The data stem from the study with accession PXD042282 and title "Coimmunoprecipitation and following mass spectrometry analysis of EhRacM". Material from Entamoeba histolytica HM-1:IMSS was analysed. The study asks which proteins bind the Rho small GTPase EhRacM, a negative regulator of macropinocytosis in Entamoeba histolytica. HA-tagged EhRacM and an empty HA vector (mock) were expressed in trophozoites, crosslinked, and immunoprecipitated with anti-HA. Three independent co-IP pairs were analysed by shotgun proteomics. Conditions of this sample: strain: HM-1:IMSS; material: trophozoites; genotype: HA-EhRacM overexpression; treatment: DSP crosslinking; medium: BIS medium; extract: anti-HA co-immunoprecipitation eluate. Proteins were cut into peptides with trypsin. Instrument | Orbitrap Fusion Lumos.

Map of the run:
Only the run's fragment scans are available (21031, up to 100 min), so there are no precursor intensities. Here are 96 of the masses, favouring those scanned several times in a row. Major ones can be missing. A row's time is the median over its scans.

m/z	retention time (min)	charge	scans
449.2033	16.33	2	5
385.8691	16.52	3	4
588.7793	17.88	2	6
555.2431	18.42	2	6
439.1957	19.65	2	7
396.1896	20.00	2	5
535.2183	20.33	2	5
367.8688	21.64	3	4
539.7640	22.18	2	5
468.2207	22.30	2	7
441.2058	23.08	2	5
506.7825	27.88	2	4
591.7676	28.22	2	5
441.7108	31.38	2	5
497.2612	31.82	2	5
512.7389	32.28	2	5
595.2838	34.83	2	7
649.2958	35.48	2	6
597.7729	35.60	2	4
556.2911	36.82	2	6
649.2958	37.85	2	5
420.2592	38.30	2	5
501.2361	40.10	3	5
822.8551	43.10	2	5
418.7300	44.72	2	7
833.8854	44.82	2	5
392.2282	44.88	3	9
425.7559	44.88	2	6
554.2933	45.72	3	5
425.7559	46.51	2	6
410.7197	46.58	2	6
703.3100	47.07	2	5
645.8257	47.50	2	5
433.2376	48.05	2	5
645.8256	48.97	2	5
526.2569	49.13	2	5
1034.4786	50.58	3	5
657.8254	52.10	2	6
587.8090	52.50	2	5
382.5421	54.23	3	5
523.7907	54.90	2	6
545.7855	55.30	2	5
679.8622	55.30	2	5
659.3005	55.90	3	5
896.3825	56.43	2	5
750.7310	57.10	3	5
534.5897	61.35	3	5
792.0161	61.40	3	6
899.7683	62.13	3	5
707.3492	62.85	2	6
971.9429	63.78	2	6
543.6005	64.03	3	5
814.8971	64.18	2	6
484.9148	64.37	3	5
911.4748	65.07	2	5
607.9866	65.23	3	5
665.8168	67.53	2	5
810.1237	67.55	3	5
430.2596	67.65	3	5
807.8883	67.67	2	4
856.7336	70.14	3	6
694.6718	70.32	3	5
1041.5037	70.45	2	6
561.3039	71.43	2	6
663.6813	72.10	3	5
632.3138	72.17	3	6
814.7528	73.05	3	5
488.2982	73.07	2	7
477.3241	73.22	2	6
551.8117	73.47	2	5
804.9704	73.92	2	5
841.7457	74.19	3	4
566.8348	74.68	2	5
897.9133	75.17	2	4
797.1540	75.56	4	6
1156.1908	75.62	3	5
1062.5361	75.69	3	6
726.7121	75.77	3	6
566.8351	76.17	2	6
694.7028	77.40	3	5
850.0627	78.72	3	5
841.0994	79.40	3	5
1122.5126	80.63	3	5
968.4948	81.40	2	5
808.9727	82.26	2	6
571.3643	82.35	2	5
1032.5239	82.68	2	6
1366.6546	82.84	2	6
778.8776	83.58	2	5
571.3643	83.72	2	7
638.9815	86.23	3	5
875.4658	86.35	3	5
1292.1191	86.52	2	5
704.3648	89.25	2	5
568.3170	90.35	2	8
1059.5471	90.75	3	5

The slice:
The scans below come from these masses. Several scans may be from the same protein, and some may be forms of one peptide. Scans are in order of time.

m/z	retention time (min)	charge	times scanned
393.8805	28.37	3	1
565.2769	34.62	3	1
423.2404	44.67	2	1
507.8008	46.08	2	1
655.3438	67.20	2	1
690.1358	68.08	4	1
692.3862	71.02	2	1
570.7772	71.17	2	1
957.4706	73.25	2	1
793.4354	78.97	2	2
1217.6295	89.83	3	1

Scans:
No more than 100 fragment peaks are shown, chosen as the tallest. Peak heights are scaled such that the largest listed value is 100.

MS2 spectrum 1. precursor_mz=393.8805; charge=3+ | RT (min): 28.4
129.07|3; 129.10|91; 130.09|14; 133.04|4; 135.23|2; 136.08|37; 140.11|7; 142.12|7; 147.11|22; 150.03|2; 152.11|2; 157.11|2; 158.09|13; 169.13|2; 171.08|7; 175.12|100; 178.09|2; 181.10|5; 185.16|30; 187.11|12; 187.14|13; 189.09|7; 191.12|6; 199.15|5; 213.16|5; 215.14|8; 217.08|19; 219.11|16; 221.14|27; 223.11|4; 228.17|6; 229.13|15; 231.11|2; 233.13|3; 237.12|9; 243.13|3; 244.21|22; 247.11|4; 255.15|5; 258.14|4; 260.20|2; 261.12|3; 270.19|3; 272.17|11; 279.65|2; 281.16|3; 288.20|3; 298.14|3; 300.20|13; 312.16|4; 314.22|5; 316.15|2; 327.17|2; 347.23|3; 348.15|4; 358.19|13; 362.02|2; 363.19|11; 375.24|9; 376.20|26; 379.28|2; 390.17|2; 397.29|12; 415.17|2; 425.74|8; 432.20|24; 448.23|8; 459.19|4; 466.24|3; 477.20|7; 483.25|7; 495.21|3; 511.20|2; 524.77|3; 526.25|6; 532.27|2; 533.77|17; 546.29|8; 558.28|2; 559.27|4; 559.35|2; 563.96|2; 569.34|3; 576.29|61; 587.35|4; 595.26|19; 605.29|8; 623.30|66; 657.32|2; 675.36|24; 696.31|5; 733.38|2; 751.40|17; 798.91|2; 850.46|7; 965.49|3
Best match: ITDVKPYSEK (very high, 99%)
Source protein: Ral GTPase-activating protein subunit alpha/beta N-terminal domain-containing protein (EHI_140360, C4M484)
Identified fragments:
mz,ion
129.10,y1-H2O
130.09,y1-NH3
136.08,immonium Y
147.11,y1
187.14,a2
215.14,b2
258.14,y2-H2O
298.14,TDV-H2O internal
312.16,y5^2
316.15,TDV internal
348.15,PYS internal
363.19,y3
376.20,y6^2
425.74,y7^2
477.20,PYSE internal
483.25,y8^2
524.77,y9-H2O^2
526.25,y4
533.77,y9^2
605.29,y5-H2O
623.30,y5
733.38,y6-H2O
751.40,y6
850.46,y7
965.49,y8

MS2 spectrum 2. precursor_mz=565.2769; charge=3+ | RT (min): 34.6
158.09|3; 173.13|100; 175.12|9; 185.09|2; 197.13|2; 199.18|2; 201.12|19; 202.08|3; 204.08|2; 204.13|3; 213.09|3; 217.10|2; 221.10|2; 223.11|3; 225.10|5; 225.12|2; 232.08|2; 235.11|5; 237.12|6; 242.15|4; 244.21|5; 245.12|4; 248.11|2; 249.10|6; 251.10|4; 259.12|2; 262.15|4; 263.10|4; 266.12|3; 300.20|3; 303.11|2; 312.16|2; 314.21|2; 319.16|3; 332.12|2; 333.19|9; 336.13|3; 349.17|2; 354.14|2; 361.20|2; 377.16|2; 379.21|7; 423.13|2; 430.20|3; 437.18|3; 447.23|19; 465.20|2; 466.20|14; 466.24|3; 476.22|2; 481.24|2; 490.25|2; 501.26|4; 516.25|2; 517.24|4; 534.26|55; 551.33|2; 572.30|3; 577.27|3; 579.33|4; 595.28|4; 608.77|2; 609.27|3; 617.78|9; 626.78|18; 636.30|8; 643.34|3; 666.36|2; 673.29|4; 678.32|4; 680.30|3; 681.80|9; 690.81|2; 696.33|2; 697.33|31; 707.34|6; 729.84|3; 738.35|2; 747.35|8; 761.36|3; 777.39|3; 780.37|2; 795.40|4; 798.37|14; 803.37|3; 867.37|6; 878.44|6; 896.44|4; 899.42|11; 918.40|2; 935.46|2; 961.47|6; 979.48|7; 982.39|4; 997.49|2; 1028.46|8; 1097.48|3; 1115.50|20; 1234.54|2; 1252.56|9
Best match: SIIQHSETTYSNASR (very high, 99%)
Source protein: Ral GTPase-activating protein subunit alpha/beta N-terminal domain-containing protein (EHI_140360, C4M484)
Identified fragments:
mz,ion
158.09,y1-NH3
173.13,a2
175.12,y1
201.12,b2
202.08,SN internal
223.11,YS-CO internal
225.10,HS internal
242.15,IQ internal
245.12,y2-NH3
251.10,YS internal
259.12,y5-NH3^2
262.15,y2
266.12,QH internal
314.21,b3
333.19,y3
336.13,HSE-H2O internal
349.17,y6^2
354.14,HSE internal
379.21,IQH internal
430.20,y4-NH3
447.23,y4
466.24,IQHS internal
490.25,b9-H2O^2
516.25,y5-H2O
517.24,y5-NH3
534.26,y5
551.33,a5
579.33,b5
617.78,y11-H2O^2
626.78,y11^2
666.36,b6
680.30,y6-NH3
681.80,y12-H2O^2
690.81,y12^2
697.33,y6
738.35,y13-H2O^2
747.35,y13^2
777.39,b7-H2O
780.37,y7-H2O
795.40,b7
798.37,y7
878.44,b8-H2O
896.44,b8
899.42,y8
979.48,b9-H2O
997.49,b9
1028.46,y9
1097.48,y10-H2O
1115.50,y10
1234.54,y11-H2O
1252.56,y11

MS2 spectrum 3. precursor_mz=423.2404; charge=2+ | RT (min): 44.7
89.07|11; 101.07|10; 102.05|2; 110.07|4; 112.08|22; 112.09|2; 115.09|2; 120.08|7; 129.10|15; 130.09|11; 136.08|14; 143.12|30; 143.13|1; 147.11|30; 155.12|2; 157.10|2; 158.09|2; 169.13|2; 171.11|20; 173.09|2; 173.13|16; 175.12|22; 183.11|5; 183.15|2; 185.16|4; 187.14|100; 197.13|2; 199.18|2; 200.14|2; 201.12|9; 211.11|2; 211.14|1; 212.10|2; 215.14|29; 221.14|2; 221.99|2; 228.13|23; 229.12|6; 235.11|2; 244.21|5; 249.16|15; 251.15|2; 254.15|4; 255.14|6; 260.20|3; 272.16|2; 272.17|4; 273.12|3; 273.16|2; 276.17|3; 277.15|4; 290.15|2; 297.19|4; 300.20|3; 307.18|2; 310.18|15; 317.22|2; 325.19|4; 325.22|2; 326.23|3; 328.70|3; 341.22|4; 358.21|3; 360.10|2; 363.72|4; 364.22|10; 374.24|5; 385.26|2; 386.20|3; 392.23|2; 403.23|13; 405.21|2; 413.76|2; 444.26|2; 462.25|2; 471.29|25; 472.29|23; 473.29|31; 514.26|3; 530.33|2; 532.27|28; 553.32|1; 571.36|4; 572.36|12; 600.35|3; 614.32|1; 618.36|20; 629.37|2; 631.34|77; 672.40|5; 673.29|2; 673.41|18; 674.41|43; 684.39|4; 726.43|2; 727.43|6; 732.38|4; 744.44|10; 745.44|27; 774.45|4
Best match: TLVELDR (very high, 98%)
Source protein: Ral GTPase-activating protein subunit alpha/beta N-terminal domain-containing protein (EHI_140360, C4M484)
Identified fragments:
mz,ion
102.05,immonium E
112.09,immonium R-NH3
158.09,y1-NH3
175.12,y1
187.14,a2
197.13,b2-H2O
215.14,b2
273.12,y2-NH3
290.15,y2
386.20,y3-NH3
403.23,y3
514.26,y4-H2O
532.27,y4
614.32,y5-NH3
631.34,y5

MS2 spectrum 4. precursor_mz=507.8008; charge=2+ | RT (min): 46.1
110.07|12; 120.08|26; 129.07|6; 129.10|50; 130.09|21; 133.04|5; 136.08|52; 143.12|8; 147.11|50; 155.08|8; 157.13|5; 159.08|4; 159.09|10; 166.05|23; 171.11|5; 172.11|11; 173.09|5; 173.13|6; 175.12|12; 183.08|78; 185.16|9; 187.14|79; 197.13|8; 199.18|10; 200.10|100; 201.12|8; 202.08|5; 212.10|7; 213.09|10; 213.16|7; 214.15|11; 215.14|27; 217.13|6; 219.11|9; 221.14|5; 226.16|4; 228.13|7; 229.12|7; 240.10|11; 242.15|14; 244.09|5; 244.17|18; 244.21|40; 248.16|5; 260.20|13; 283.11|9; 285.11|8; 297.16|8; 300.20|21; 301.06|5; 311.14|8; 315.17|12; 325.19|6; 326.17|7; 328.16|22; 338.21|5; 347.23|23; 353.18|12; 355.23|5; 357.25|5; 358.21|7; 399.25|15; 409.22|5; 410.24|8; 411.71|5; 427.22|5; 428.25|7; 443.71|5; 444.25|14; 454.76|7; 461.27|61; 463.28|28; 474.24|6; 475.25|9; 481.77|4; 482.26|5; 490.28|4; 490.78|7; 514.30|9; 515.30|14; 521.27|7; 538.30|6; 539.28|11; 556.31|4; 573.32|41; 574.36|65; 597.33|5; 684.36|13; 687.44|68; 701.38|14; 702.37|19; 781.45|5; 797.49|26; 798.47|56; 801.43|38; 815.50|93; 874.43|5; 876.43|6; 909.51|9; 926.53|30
Best match: AQQLINSLK (very high, 99%)
Source protein: Ral GTPase-activating protein subunit alpha/beta N-terminal domain-containing protein (EHI_140360, C4M484)
Identified fragments:
mz,ion
129.10,y1-H2O
130.09,y1-NH3
147.11,y1
172.11,a2
173.13,SL-CO internal
183.08,b2-NH3
200.10,b2
201.12,SL internal
202.08,NS internal
214.15,QL-CO internal
228.13,IN internal
242.15,QL internal
260.20,y2
297.16,INS-H2O internal
311.14,b3-NH3
315.17,INS internal
328.16,b3
347.23,y3
355.23,QLI internal
399.25,y7-H2O^2
428.25,LINS internal
444.25,y4-NH3
461.27,y4
463.28,y8-H2O^2
574.36,y5
687.44,y6
797.49,y7-H2O
798.47,y7-NH3
815.50,y7
926.53,y8-NH3

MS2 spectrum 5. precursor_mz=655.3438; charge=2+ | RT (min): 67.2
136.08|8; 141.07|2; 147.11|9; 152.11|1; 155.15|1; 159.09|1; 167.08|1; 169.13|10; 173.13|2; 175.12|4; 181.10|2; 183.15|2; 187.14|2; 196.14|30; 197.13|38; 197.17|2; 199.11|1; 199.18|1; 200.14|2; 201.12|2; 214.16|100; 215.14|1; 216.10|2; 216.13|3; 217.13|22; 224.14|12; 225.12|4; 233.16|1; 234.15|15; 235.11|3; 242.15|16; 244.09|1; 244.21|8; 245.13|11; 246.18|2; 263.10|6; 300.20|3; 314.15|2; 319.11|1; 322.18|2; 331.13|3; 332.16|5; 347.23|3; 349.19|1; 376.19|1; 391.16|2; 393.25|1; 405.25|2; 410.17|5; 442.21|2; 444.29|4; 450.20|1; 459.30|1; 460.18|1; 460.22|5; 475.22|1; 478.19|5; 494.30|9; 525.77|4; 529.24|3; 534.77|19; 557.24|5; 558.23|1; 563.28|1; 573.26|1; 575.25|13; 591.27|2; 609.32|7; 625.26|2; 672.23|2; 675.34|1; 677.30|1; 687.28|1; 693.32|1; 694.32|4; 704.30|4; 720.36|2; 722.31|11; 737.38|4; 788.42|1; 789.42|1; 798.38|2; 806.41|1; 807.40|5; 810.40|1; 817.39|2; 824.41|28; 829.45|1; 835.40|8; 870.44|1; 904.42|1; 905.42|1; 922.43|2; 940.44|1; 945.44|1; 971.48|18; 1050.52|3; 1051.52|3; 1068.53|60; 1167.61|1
Best match: QIPFSQDFISK (very high, 99%)
Source protein: Ral GTPase-activating protein subunit alpha/beta N-terminal domain-containing protein (EHI_140360, C4M484)
Identified fragments:
mz,ion
147.11,y1
173.13,IS-CO internal
201.12,IS internal
214.16,a2
216.10,SQ internal
216.13,y2-H2O
217.13,PF-CO internal
224.14,b2-H2O
225.12,b2-NH3
234.15,y2
235.11,FS internal
242.15,b2
244.09,QD internal
245.13,PF internal
263.10,DF internal
314.15,PFS-H2O internal
322.18,b3-NH3
331.13,SQD internal
332.16,PFS internal
347.23,y3
376.19,DFI internal
391.16,QDF internal
460.22,PFSQ internal
478.19,FSQD internal
494.30,y4
525.77,y9-H2O^2
534.77,y9^2
575.25,PFSQD internal
609.32,y5
720.36,y6-NH3
722.31,PFSQDF internal
737.38,y6
798.38,b7-H2O
806.41,y7-H2O
824.41,y7
945.44,b8-H2O
971.48,y8
1050.52,y9-H2O
1051.52,y9-H2O M+1
1068.53,y9

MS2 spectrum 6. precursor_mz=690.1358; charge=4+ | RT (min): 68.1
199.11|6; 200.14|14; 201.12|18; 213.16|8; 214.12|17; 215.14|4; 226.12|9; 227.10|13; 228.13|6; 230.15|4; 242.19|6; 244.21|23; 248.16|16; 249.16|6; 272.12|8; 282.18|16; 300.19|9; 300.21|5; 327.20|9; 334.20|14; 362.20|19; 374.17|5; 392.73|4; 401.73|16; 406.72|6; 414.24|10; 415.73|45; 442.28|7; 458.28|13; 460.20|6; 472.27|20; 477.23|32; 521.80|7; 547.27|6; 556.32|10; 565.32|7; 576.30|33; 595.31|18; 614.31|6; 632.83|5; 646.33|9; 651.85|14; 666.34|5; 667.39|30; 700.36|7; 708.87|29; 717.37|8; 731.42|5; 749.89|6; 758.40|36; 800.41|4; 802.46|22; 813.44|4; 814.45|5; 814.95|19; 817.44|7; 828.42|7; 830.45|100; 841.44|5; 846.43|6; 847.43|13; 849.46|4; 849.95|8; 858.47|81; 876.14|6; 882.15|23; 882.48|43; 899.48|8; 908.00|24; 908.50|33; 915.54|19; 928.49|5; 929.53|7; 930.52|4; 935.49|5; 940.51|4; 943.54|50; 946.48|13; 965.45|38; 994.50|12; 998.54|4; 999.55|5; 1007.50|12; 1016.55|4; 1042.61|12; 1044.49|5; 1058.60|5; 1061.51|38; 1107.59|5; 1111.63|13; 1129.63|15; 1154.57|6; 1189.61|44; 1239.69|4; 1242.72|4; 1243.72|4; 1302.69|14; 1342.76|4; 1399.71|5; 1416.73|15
Best match: IATRPQYIVSLVNIKDEQIVDNTK (very high, 99%)
Source protein: Ral GTPase-activating protein subunit alpha/beta N-terminal domain-containing protein (EHI_140360, C4M484)
Identified fragments:
mz,ion
200.14,NI-CO internal
201.12,SL internal
213.16,IV internal
214.12,VN internal
226.12,PQ internal
228.13,NI internal
230.15,y2-H2O
242.19,IK internal
248.16,y2
282.18,IVS-H2O internal
300.19,IVS internal
327.20,LVN internal
334.20,b6^2
362.20,y3
406.72,b7-H2O^2
414.24,SLVN internal
415.73,b7^2
442.28,b4
460.20,y4-NH3
472.27,b8^2
477.23,y4
521.80,b9^2
556.32,b10-H2O^2
565.32,b10^2
576.30,y5
595.31,y10^2
651.85,y11^2
667.39,b6
700.36,y12-NH3^2
708.87,y12^2
749.89,y13-NH3^2
758.40,y13^2
800.41,y7-NH3
802.46,a7
814.95,y14^2
817.44,y7
830.45,b7
849.46,y15-H2O^2
849.95,y15-NH3^2
858.47,y15^2
882.15,y23^3
882.48,y23^3 M+1
899.48,y16-NH3^2
908.00,y16^2
908.50,y16^2 M+1
915.54,a8
943.54,b8
946.48,y8
1042.61,b9
1044.49,y9-NH3
1061.51,y9
1111.63,b10-H2O
1129.63,b10
1189.61,y10
1242.72,b11
1243.72,b11 M+1
1302.69,y11
1399.71,y12-NH3
1416.73,y12

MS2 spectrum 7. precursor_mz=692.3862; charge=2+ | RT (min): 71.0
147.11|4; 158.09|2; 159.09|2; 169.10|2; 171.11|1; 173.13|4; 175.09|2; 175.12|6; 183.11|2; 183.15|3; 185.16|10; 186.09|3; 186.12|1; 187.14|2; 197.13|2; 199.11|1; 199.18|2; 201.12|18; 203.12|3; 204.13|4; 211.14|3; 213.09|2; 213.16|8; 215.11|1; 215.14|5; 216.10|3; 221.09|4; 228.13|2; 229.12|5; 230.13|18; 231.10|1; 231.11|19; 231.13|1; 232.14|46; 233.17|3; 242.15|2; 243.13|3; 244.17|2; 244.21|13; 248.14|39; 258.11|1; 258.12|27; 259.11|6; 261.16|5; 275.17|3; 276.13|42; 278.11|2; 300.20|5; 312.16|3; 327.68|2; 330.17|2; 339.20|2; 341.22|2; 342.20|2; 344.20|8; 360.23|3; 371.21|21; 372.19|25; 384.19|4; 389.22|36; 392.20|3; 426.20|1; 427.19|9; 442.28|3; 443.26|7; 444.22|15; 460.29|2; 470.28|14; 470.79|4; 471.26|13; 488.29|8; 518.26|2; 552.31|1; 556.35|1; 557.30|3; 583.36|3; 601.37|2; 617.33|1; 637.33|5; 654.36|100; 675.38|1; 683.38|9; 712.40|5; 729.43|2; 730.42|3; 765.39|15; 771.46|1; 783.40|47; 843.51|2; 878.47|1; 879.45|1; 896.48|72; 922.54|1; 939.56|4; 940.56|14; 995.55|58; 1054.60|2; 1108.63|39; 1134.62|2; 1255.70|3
Best match: QFIVIEPLPDGR (very high, 99%)
Source protein: Ral GTPase-activating protein subunit alpha/beta N-terminal domain-containing protein (EHI_140360, C4M484)
Identified fragments:
mz,ion
158.09,y1-NH3
175.12,y1
183.15,PL-CO internal
185.16,IV-CO internal
211.14,PL internal
213.09,PD internal
213.16,IV internal
215.11,y2-NH3
215.14,IE-CO internal
232.14,y2
233.17,FI-CO internal
243.13,IE internal
248.14,a2
258.12,b2-H2O
259.11,b2-NH3
261.16,FI internal
276.13,b2
327.68,y6^2
342.20,VIE internal
360.23,FIV internal
371.21,b3-H2O
372.19,b3-NH3
389.22,b3
427.19,y4-NH3
444.22,y4
460.29,a4
470.28,b4-H2O
471.26,b4-NH3
488.29,b4
557.30,y5
583.36,b5-H2O
601.37,b5
637.33,y6-NH3
654.36,y6
683.38,prec-H2O^2
712.40,b6-H2O
765.39,y7-H2O
783.40,y7
878.47,y8-H2O
879.45,y8-NH3
896.48,y8
922.54,b8-H2O
995.55,y9
1108.63,y10
1134.62,b10-H2O
1255.70,y11

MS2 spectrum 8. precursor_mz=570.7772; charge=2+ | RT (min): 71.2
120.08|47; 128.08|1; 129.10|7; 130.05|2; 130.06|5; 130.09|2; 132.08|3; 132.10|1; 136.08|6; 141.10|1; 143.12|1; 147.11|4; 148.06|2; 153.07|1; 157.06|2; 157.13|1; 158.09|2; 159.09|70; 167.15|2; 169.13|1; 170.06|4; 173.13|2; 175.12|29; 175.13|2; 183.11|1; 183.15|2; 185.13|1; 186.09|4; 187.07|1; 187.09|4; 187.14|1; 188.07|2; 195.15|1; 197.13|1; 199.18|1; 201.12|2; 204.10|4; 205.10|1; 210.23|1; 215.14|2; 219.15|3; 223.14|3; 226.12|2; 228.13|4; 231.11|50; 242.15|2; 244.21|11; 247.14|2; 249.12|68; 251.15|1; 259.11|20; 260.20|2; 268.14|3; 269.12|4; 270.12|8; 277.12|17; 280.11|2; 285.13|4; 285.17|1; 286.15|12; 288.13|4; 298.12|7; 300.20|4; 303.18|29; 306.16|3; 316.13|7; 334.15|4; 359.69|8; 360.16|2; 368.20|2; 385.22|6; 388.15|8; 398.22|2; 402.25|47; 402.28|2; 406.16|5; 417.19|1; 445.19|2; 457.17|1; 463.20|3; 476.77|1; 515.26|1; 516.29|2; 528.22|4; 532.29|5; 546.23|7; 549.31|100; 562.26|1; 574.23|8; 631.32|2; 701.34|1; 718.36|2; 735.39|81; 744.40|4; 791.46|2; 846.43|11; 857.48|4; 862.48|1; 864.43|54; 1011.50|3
Best match: EFEWFVQR (very high, 99%)
Source protein: Ral GTPase-activating protein subunit alpha/beta N-terminal domain-containing protein (EHI_140360, C4M484)
Identified fragments:
mz,ion
120.08,immonium F
158.09,y1-NH3
159.09,immonium W
175.12,y1
219.15,FV-CO internal
228.13,VQ internal
247.14,FV internal
249.12,a2
259.11,b2-H2O
277.12,b2
285.17,y2-H2O
286.15,y2-NH3
288.13,EW-CO internal
298.12,EW-H2O internal
303.18,y2
306.16,WF-CO internal
316.13,EW internal
334.15,WF internal
359.69,y5-NH3^2
385.22,y3-NH3
388.15,b3-H2O
402.25,y3
406.16,b3
445.19,FEW-H2O internal
463.20,FEW internal
532.29,y4-NH3
549.31,y4
562.26,prec-NH3^2
574.23,b4-H2O
718.36,y5-NH3
735.39,y5
846.43,y6-H2O
864.43,y6
1011.50,y7

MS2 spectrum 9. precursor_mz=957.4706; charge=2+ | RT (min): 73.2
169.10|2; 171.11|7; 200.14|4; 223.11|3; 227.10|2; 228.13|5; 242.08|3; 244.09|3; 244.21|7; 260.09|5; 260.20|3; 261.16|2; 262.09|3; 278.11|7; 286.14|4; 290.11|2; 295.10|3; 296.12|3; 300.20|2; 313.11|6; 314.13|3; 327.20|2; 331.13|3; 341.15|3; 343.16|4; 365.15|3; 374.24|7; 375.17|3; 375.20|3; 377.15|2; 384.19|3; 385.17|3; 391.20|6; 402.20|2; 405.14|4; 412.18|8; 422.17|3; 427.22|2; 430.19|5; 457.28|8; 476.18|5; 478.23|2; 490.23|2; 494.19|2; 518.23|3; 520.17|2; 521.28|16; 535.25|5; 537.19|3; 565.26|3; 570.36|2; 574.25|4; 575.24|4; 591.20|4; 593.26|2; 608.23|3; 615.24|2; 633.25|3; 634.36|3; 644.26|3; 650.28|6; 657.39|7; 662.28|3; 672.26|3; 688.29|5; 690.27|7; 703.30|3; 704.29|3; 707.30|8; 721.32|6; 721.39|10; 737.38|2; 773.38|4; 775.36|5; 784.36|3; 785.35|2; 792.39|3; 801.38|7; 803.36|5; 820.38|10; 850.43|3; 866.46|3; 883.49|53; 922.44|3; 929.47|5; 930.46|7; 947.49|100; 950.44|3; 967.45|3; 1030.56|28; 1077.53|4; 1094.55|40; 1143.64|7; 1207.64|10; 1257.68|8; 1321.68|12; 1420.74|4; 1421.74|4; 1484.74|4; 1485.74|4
Best match: VADGSYNLFPESIM(ox)NLK (very high, 99%)
Source protein: Ral GTPase-activating protein subunit alpha/beta N-terminal domain-containing protein (EHI_140360, C4M484)
Identified fragments:
mz,ion
171.11,b2
200.14,NL-CO internal
227.10,PE internal
228.13,NL internal
242.08,DGS-H2O internal
244.09,ADG internal
260.09,DGS internal
260.20,y2
261.16,LF internal
262.09,M(ox)N internal
278.11,YN internal
286.14,b3
296.12,PES-H2O internal
314.13,PES internal
331.13,ADGS internal
343.16,b4
365.15,SYN internal
374.24,y3
375.17,IM(ox)N internal
375.20,NLF internal
391.20,YNL internal
402.20,a5
412.18,b5-H2O
422.17,GSYN internal
427.22,PESI internal
430.19,b5
457.28,y4-CH4SO
478.23,SYNL internal
521.28,y4
565.26,a6
570.36,y5-CH4SO
575.24,b6-H2O
593.26,b6
634.36,y5
657.39,y6-CH4SO
690.27,b7-NH3
707.30,b7
721.39,y6
792.39,a8
803.36,b8-NH3
820.38,b8
850.43,y7
883.49,y8-CH4SO
929.47,y8-H2O
930.46,y8-NH3
947.49,y8
967.45,b9
1030.56,y9-CH4SO
1077.53,y9-NH3
1094.55,y9
1143.64,y10-CH4SO
1207.64,y10
1257.68,y11-CH4SO
1321.68,y11
1420.74,y12-CH4SO
1421.74,y12-CH4SO M+1
1484.74,y12
1485.74,y12 M+1

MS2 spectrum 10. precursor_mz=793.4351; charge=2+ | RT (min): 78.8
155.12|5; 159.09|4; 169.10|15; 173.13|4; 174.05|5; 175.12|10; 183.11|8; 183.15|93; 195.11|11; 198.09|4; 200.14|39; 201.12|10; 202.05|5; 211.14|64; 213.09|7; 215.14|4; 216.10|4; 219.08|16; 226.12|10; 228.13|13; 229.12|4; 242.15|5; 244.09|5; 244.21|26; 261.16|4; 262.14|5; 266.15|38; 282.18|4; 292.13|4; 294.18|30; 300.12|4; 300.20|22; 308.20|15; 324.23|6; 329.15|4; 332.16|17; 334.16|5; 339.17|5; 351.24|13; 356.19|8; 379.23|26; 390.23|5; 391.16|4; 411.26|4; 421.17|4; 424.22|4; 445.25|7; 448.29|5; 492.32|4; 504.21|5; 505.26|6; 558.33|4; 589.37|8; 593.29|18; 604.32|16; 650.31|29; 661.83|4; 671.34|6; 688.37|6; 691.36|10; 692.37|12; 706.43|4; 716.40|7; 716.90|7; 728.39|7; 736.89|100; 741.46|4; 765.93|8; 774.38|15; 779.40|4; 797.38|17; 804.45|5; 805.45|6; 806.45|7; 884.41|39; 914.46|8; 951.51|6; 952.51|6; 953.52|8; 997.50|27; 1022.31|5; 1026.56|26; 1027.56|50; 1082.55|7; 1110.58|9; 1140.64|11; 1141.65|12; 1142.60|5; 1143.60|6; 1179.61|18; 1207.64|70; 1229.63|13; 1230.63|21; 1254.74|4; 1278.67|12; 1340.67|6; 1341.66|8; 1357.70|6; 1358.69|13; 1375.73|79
Best match: LPPAPIISFGPSDFK (very high, 99%)
Source protein: Ral GTPase-activating protein subunit alpha/beta N-terminal domain-containing protein (EHI_140360, C4M484)
Identified fragments:
mz,ion
169.10,PA internal
173.13,IS-CO internal
183.11,IS-H2O internal
183.15,a2
195.11,PP internal
201.12,IS internal
211.14,b2
266.15,PPA internal
282.18,API internal
292.13,SFG internal
294.18,y2
300.12,PSD internal
308.20,b3
324.23,PII internal
351.24,a4
379.23,b4
411.26,PIIS internal
492.32,PAPII internal
589.37,b6
593.29,y5
604.32,y11^2
650.31,y6
688.37,y13^2
736.89,y14^2
797.38,y7
884.41,y8
997.50,y9
1110.58,y10
1207.64,y11
1278.67,y12
1358.69,y13-NH3
1375.73,y13
Likely co-fragmented peptide: AM(ox)LLLPLVGNEIER/2 at m/z 792.44, with y1 175.12, b2 219.08, b3 332.16, b4 445.25, b5 558.33, y9 1026.56

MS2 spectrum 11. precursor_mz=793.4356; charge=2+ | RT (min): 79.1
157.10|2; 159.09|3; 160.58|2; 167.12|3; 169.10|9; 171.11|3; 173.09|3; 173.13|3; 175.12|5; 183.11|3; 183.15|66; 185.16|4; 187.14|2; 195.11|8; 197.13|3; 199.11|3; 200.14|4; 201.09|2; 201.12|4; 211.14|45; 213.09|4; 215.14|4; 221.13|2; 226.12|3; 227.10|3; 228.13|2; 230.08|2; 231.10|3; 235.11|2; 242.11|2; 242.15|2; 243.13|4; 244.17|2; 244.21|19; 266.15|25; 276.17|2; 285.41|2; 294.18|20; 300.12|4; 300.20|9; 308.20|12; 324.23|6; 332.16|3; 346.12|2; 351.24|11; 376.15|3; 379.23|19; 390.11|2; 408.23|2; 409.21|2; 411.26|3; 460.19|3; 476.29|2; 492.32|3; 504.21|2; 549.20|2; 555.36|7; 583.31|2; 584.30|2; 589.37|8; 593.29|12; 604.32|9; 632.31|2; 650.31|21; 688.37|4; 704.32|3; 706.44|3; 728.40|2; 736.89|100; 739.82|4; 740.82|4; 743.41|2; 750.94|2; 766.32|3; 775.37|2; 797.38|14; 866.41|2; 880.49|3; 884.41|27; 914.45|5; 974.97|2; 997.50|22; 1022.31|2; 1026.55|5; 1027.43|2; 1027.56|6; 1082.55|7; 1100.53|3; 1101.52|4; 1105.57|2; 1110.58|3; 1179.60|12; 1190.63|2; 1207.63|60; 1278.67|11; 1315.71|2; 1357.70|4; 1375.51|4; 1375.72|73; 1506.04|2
The same precursor as scan 10 and at about the same time. Shared peaks include that scan's y9, y10, y11, y11^2, y12, y13, y13^2 and y14^2.
Best match: LPPAPIISFGPSDFK (very high, 99%)
Source protein: Ral GTPase-activating protein subunit alpha/beta N-terminal domain-containing protein (EHI_140360, C4M484)
Identified fragments:
mz,ion
167.12,PP-CO internal
169.10,PA internal
173.13,IS-CO internal
183.11,IS-H2O internal
183.15,a2
195.11,PP internal
201.12,IS internal
211.14,b2
235.11,SF internal
242.11,GPS internal
266.15,PPA internal
276.17,y2-H2O
294.18,y2
300.12,PSD internal
308.20,b3
324.23,PII internal
351.24,a4
379.23,b4
409.21,y3
411.26,PIIS internal
476.29,b5
492.32,PAPII internal
589.37,b6
593.29,y5
604.32,y11^2
632.31,y6-H2O
650.31,y6
688.37,y13^2
736.89,y14^2
797.38,y7
866.41,y8-H2O
884.41,y8
997.50,y9
1110.58,y10
1207.63,y11
1278.67,y12
1375.72,y13

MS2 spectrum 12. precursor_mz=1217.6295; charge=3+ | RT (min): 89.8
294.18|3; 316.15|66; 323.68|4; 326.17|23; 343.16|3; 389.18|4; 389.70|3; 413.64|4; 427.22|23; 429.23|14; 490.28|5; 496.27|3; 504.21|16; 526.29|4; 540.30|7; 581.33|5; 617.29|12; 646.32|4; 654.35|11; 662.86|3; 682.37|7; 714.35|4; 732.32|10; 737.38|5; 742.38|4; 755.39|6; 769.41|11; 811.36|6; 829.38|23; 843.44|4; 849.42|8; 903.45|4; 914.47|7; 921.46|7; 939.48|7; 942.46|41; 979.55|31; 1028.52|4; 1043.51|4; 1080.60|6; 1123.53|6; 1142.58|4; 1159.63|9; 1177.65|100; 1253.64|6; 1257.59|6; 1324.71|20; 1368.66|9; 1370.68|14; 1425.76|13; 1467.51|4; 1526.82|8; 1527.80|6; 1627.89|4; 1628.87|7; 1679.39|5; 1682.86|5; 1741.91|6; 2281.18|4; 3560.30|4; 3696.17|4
Best match: SDLIPIDPYQDIPTIDINTTTFPTPLSTYTVAK (very high, 99%)
Source protein: Ral GTPase-activating protein subunit alpha/beta N-terminal domain-containing protein (EHI_140360, C4M484)
Identified fragments:
mz,ion
316.15,b3
326.17,PID internal
389.18,PYQ internal
427.22,DIPT internal
429.23,b4
490.28,y9^2
496.27,PTPLS internal
504.21,DPYQ internal
526.29,b5
540.30,PTIDI internal
581.33,y5
617.29,PYQDI internal
654.35,y12-NH3^2
662.86,y12^2
682.37,y6
714.35,PIDPYQ internal
755.39,y14-NH3^2
769.41,y7
979.55,y9
1080.60,y10
1142.58,b10
1159.63,y11-H2O
1177.65,y11
1257.59,b11
1324.71,y12
1370.68,b12
1425.76,y13
1526.82,y14
1741.91,y16
2281.18,y21

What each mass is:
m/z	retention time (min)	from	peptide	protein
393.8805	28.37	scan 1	ITDVKPYSEK	Ral GTPase-activating protein subunit alpha/beta N-terminal domain-containing protein (C4M484)
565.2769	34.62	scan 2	SIIQHSETTYSNASR	Ral GTPase-activating protein subunit alpha/beta N-terminal domain-containing protein (C4M484)
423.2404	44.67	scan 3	TLVELDR	Ral GTPase-activating protein subunit alpha/beta N-terminal domain-containing protein (C4M484)
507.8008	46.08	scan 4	AQQLINSLK	Ral GTPase-activating protein subunit alpha/beta N-terminal domain-containing protein (C4M484)
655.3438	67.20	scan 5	QIPFSQDFISK	Ral GTPase-activating protein subunit alpha/beta N-terminal domain-containing protein (C4M484)
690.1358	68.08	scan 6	IATRPQYIVSLVNIKDEQIVDNTK	Ral GTPase-activating protein subunit alpha/beta N-terminal domain-containing protein (C4M484)
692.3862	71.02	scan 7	QFIVIEPLPDGR	Ral GTPase-activating protein subunit alpha/beta N-terminal domain-containing protein (C4M484)
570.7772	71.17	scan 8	EFEWFVQR	Ral GTPase-activating protein subunit alpha/beta N-terminal domain-containing protein (C4M484)
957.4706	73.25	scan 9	VADGSYNLFPESIM(ox)NLK	Ral GTPase-activating protein subunit alpha/beta N-terminal domain-containing protein (C4M484)
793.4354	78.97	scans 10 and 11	LPPAPIISFGPSDFK	Ral GTPase-activating protein subunit alpha/beta N-terminal domain-containing protein (C4M484)
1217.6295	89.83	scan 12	SDLIPIDPYQDIPTIDINTTTFPTPLSTYTVAK	Ral GTPase-activating protein subunit alpha/beta N-terminal domain-containing protein (C4M484)

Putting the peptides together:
- Scans 1, 2, 3, 4, 5, 6, 7, 8, 9, 10, 11 and 12: 11 peptides of Ral GTPase-activating protein subunit alpha/beta N-terminal domain-containing protein (EHI_140360, C4M484). These scans cover residues 762-780, 784-816, 832-881, 888-904, 967-978, 1009-1023 and 1053-1067 of its 1092 residues.